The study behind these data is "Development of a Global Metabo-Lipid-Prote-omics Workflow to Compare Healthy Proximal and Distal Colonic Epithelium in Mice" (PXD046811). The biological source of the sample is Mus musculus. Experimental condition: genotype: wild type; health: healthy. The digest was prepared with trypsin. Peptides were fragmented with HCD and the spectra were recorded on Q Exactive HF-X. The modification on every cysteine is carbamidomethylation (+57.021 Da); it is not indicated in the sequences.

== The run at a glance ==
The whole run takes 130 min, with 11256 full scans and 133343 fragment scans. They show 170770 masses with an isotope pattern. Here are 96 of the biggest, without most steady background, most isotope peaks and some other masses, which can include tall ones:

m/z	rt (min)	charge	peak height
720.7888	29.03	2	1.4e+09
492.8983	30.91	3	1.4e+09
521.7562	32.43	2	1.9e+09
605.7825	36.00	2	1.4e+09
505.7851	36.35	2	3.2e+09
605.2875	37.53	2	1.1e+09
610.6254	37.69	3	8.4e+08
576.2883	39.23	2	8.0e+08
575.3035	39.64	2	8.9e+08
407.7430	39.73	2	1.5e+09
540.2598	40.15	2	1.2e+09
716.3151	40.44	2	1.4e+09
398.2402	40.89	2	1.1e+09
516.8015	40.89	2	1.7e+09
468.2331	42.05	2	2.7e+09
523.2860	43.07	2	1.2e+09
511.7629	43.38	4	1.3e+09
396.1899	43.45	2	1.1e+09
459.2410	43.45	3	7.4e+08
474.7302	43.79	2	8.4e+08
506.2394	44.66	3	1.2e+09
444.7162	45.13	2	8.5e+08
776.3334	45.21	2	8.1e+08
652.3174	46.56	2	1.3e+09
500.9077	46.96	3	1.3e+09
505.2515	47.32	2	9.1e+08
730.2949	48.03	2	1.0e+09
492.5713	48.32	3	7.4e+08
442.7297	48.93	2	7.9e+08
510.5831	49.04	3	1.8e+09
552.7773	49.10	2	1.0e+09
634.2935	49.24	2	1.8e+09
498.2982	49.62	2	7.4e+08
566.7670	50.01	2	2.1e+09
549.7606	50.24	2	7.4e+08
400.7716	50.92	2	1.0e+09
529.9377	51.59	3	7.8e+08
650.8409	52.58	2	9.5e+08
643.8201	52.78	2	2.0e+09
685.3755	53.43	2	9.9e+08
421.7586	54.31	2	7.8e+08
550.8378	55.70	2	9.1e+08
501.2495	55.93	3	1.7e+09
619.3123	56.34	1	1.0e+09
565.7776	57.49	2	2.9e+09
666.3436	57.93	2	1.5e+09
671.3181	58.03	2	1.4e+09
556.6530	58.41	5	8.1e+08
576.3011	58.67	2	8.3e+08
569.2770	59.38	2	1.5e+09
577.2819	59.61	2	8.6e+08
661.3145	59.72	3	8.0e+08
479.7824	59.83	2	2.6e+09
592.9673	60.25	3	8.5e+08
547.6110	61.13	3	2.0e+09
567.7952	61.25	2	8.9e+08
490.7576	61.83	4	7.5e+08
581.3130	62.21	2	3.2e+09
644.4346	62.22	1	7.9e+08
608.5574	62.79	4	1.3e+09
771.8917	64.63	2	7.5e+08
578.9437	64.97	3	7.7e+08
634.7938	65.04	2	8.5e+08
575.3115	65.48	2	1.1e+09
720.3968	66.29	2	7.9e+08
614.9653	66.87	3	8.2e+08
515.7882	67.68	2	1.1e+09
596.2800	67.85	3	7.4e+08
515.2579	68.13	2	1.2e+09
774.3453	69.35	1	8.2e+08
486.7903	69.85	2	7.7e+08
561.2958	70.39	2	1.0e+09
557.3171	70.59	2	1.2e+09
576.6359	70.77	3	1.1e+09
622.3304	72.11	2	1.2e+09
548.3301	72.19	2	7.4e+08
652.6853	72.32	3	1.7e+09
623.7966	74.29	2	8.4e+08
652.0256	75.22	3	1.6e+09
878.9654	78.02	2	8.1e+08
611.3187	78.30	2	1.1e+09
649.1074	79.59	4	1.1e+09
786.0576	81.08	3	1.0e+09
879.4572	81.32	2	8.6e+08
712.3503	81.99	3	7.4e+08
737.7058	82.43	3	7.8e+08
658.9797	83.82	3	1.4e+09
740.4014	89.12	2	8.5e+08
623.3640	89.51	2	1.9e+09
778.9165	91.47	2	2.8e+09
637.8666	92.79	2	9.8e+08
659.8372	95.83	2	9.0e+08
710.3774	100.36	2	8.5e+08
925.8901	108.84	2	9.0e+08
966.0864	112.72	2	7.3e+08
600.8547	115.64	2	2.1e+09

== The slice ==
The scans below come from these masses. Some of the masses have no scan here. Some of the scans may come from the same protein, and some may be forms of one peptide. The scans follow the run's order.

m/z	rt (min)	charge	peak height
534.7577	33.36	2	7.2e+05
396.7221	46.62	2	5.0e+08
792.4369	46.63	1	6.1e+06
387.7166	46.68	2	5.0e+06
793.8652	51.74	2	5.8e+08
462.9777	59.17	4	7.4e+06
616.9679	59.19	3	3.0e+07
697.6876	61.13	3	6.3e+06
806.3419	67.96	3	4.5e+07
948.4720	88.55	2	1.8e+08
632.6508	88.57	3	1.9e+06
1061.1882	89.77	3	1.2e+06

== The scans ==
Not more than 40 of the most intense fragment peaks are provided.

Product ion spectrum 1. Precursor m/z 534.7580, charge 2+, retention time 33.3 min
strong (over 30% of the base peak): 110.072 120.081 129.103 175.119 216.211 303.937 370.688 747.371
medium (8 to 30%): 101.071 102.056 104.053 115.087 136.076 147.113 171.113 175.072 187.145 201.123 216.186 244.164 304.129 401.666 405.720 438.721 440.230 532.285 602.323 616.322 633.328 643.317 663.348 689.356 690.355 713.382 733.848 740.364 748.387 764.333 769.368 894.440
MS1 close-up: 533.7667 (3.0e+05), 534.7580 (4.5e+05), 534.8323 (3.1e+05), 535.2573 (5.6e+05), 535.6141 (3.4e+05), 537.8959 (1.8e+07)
Ions assigned: 120.08 = imm. F | 175.07 = b2 | 175.12 = y1 | 304.13 = b3-H2O | 438.72 = y10-H2O 2+ | 532.29 = y6 | 633.33 = y7 | 690.36 = y8 | 747.37 = y9 | 894.44 = y10
What it could be:
1. SSFGGTGGGSVR (confidence 0.99)
Protein: Keratin, type I cytoskeletal 19 (Krt19, P19001) (or a close relative)

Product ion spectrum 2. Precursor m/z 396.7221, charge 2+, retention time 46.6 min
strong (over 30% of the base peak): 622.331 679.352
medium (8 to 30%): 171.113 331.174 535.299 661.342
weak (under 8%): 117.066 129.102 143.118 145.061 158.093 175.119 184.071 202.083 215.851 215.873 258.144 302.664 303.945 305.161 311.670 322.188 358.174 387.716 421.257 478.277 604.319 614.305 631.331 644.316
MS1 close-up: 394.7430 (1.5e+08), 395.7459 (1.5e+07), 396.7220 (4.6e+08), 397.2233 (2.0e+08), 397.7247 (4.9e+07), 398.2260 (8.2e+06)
Ions assigned: 117.07 = int(GS-CO) | 143.12 = a2 | 145.06 = int(GS) | 158.09 = y1-NH3 | 171.11 = b2 | 175.12 = y1 | 184.07 = int(GSG-H2O) | 202.08 = int(GSG) | 258.14 = b3 | 302.66 = y6-H2O 2+ | 305.16 = y2-NH3 | 311.67 = y6 2+ | 322.19 = y2 | 331.17 = y7-H2O 2+ | 387.72 = prec-H2O 2+ | 421.26 = y3 | 478.28 = y4 | 535.30 = y5 | 604.32 = y6-H2O | 622.33 = y6 | 661.34 = y7-H2O | 679.35 = y7
What it could be:
1. IGSGGVFR (confidence 0.99)
Protein: Keratin, type I cytoskeletal 19 (Krt19, P19001) (or a close relative)

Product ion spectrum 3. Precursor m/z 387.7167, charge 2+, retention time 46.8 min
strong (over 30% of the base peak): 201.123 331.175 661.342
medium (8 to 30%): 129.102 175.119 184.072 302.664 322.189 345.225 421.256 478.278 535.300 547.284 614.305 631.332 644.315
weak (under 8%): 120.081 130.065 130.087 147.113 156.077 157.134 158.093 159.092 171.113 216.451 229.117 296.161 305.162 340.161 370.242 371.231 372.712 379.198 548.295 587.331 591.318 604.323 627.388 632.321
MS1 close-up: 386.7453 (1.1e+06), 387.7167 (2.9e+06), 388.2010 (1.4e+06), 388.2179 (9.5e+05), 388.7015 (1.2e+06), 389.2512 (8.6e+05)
Relative to scan 2, the neutral mass is about 18.01 Da lighter. The peaks in common include scan 2's b2, y1, y2, y3, y4 and y5. Shifted by that mass, divided by the ion's charge: that scan's y6 to 604.32, y6 2+ to 302.66, y7 to 661.34.
Ions assigned: 120.08 = imm. F | 158.09 = y1-NH3 | 171.11 = b2 | 175.12 = y1 | 184.07 = int(GS[Dehydrated]G) | 302.66 = y6 2+ | 305.16 = y2-NH3 | 322.19 = y2 | 331.18 = y7 2+ | 421.26 = y3 | 478.28 = y4 | 535.30 = y5 | 604.32 = y6 | 644.32 = y7-NH3 | 661.34 = y7
What it could be:
1. IGS[Dehydrated]GGVFR (confidence 0.90)
Protein: Keratin, type I cytoskeletal 19 (Krt19, P19001) (or a close relative)

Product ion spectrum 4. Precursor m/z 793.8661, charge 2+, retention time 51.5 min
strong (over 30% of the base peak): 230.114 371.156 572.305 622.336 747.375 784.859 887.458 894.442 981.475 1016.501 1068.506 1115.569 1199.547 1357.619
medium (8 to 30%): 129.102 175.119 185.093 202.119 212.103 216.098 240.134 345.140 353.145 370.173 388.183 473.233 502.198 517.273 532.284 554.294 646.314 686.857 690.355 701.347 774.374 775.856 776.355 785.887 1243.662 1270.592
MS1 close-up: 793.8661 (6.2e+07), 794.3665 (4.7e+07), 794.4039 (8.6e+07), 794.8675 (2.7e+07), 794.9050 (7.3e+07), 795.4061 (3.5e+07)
Compared with scan 1, this peptide measures about 518.22 Da heavier. Recurring here: scan 1's y1, y6, y8, y9 and y10.
Ions assigned: 175.12 = y1 | 202.12 = a2 | 212.10 = b2-H2O | 230.11 = b2 | 370.17 = b4-H2O | 371.16 = b4-NH3 | 388.18 = b4 | 502.20 = b5-NH3 | 532.28 = y6 | 690.36 = y8 | 747.38 = y9 | 784.86 = prec-H2O 2+ | 894.44 = y10 | 981.48 = y11 | 1068.51 = y12 | 1199.55 = y13 | 1270.59 = y14 | 1357.62 = y15
What it could be:
1. QTSAMSSFGGTGGGSVR (confidence 0.99)
Protein: Keratin, type I cytoskeletal 19 (Krt19, P19001) (or a close relative)
Looks chimeric with: TNEKVELQELNDR/2 at m/z 794.40, with 216.10 = b2 | 345.14 = b3 | 473.23 = b4 | 517.27 = y4 | 572.31 = b5 | 646.31 = y5 | 701.35 = b6 | 774.37 = y6 | 887.46 = y7 | 1016.50 = y8 | 1115.57 = y9 | 1243.66 = y10

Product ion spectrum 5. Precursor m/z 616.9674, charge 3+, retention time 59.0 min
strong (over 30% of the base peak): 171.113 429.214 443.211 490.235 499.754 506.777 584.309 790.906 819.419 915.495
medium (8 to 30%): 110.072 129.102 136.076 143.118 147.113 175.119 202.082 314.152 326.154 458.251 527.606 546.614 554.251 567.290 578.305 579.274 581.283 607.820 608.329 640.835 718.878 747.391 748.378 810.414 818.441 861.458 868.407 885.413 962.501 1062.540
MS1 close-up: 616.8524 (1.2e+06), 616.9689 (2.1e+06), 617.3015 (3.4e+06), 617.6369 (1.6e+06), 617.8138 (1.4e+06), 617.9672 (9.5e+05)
Against scan 3, the neutral mass is about 1074.46 Da heavier. The peaks in common include scan 3's b2 and y1. Moved by the same mass, divided by the ion's charge: that scan's y7 2+ to 868.41 (y18 2+ here).
Ions assigned: 110.07 = imm. H | 143.12 = a2 | 171.11 = b2 | 175.12 = y1 | 202.08 = int(GSG) | 314.15 = y7 2+ | 490.24 = y6 | 579.27 = y18 3+ | 584.31 = prec-H3PO4 3+ | 640.84 = y13-H3PO4 2+ | 718.88 = y15-H3PO4 2+ | 747.39 = y16-H3PO4 2+ | 790.91 = y17-H3PO4 2+ | 819.42 = y18-H3PO4 2+ | 868.41 = y18 2+
What it could be:
1. IGSGGVFRAPS[Phospho]IHGGSGGR (confidence 0.90)
Protein: Keratin, type I cytoskeletal 19 (Krt19, P19001) (or a close relative)

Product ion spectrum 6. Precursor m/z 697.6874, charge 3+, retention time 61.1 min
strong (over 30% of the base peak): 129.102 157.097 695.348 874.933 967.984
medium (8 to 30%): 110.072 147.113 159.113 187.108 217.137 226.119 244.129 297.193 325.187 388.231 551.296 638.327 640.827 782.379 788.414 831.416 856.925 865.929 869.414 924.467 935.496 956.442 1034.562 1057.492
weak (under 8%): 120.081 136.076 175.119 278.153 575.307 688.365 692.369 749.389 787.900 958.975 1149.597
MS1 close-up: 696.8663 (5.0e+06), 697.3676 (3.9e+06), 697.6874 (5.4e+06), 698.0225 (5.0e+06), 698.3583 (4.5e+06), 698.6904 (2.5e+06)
Ions assigned: 120.08 = imm. F | 129.10 = a2 | 136.08 = imm. Y | 157.10 = b2 | 159.11 = int(VS-CO) | 175.12 = y1 | 187.11 = int(VS) | 226.12 = b3-H2O | 244.13 = b3 | 325.19 = b4-H2O | 388.23 = y4 | 551.30 = y5 | 638.33 = y6 | 695.35 = y7 | 782.38 = y8 | 787.90 = y15 2+ | 831.42 = y16 2+ | 865.93 = y17-H2O 2+ | 869.41 = y9 | 874.93 = y17 2+ | 924.47 = y18 2+ | 935.50 = b9 | 956.44 = y10 | 958.98 = b20 2+ | 967.98 = y19 2+ | 1034.56 = b10 | 1057.49 = y11
What it could be:
1. GVSVSSTR[Methyl]FVTSSSGSYGGVR (confidence 0.85)
Protein: Keratin, type I cytoskeletal 19 (Krt19, P19001) (or a close relative)

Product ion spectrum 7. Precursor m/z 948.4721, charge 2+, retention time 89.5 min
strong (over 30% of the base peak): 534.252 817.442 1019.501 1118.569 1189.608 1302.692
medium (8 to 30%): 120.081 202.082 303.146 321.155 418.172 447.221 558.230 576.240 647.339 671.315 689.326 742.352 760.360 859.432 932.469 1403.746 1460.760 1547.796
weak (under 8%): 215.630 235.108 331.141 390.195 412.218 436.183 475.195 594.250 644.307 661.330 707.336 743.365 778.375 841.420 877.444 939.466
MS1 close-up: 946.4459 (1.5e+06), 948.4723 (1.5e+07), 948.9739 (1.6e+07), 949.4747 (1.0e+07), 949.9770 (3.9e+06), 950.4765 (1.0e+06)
Ions assigned: 120.08 = imm. F | 202.08 = b3 | 235.11 = int(SF) | 331.14 = b4-H2O | 390.20 = y3 | 418.17 = b5-H2O | 436.18 = b5 | 447.22 = y4 | 475.20 = b6-H2O | 534.25 = y5 | 576.24 = b7-H2O | 594.25 = b7 | 647.34 = y6 | 689.33 = b8-H2O | 707.34 = b8 | 760.36 = b9-H2O | 778.38 = b9 | 817.44 = y8 | 859.43 = b10-H2O | 877.44 = b10 | 932.47 = y9 | 939.47 = prec-H2O 2+ | 1019.50 = y10 | 1118.57 = y11 | 1189.61 = y12 | 1302.69 = y13 | 1403.75 = y14 | 1460.76 = y15 | 1547.80 = y16
What it could be:
1. GGSFSGTLAVSDGLLSGNEK (confidence 0.99)
Protein: Keratin, type I cytoskeletal 19 (Krt19, P19001) (or a close relative)

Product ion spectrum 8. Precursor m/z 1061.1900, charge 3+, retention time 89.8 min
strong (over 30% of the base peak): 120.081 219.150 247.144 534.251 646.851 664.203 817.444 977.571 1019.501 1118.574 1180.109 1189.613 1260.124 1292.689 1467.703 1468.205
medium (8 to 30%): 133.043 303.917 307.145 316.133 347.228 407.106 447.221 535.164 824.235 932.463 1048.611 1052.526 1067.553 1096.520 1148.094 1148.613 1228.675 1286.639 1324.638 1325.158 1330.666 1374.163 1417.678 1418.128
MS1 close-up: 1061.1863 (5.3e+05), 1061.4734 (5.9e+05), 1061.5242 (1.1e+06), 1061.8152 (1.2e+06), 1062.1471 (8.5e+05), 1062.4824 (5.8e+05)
Ions assigned: 120.08 = imm. F | 219.15 = a2 | 247.14 = b2 | 447.22 = y4 | 534.25 = y5 | 817.44 = y8 | 932.46 = y9 | 1019.50 = y10 | 1067.55 = y22-NH3 2+ | 1118.57 = y11 | 1189.61 = y12 | 1286.64 = y27 2+ | 1324.64 = b14-H2O | 1467.70 = y31 2+ | 1468.21 = y31 2+ M+1
What it could be:
1. FVTSSSGSYGGVRGGSFSGTLAVSDGLLSGNEK via the M+1 peak (confidence 0.90)
Protein: Keratin, type I cytoskeletal 19 (Krt19, P19001) (or a close relative)

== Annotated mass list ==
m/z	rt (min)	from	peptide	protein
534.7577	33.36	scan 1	SSFGGTGGGSVR	Krt19 (or a close relative)
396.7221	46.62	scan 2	IGSGGVFR	Krt19 (or a close relative)
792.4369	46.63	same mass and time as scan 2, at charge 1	IGSGGVFR	Krt19 (or a close relative)
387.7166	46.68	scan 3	IGS[Dehydrated]GGVFR	Krt19 (or a close relative)
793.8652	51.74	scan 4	QTSAMSSFGGTGGGSVR	Krt19 (or a close relative)
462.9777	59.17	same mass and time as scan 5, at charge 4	IGSGGVFRAPS[Phospho]IHGGSGGR	Krt19 (or a close relative)
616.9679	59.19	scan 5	IGSGGVFRAPS[Phospho]IHGGSGGR	Krt19 (or a close relative)
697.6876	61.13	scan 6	GVSVSSTR[Methyl]FVTSSSGSYGGVR	Krt19 (or a close relative)
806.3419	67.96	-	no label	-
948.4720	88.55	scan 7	GGSFSGTLAVSDGLLSGNEK	Krt19 (or a close relative)
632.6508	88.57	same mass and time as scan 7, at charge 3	GGSFSGTLAVSDGLLSGNEK	Krt19 (or a close relative)
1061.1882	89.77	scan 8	FVTSSSGSYGGVRGGSFSGTLAVSDGLLSGNEK via the M+1 peak	Krt19 (or a close relative)

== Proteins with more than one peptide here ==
- Scans 1, 2, 3, 4, 5, 6, 7 and 8: 7 peptides of Keratin, type I cytoskeletal 19 (Krt19, P19001). These scans cover residues 8-84 of its 403 residues.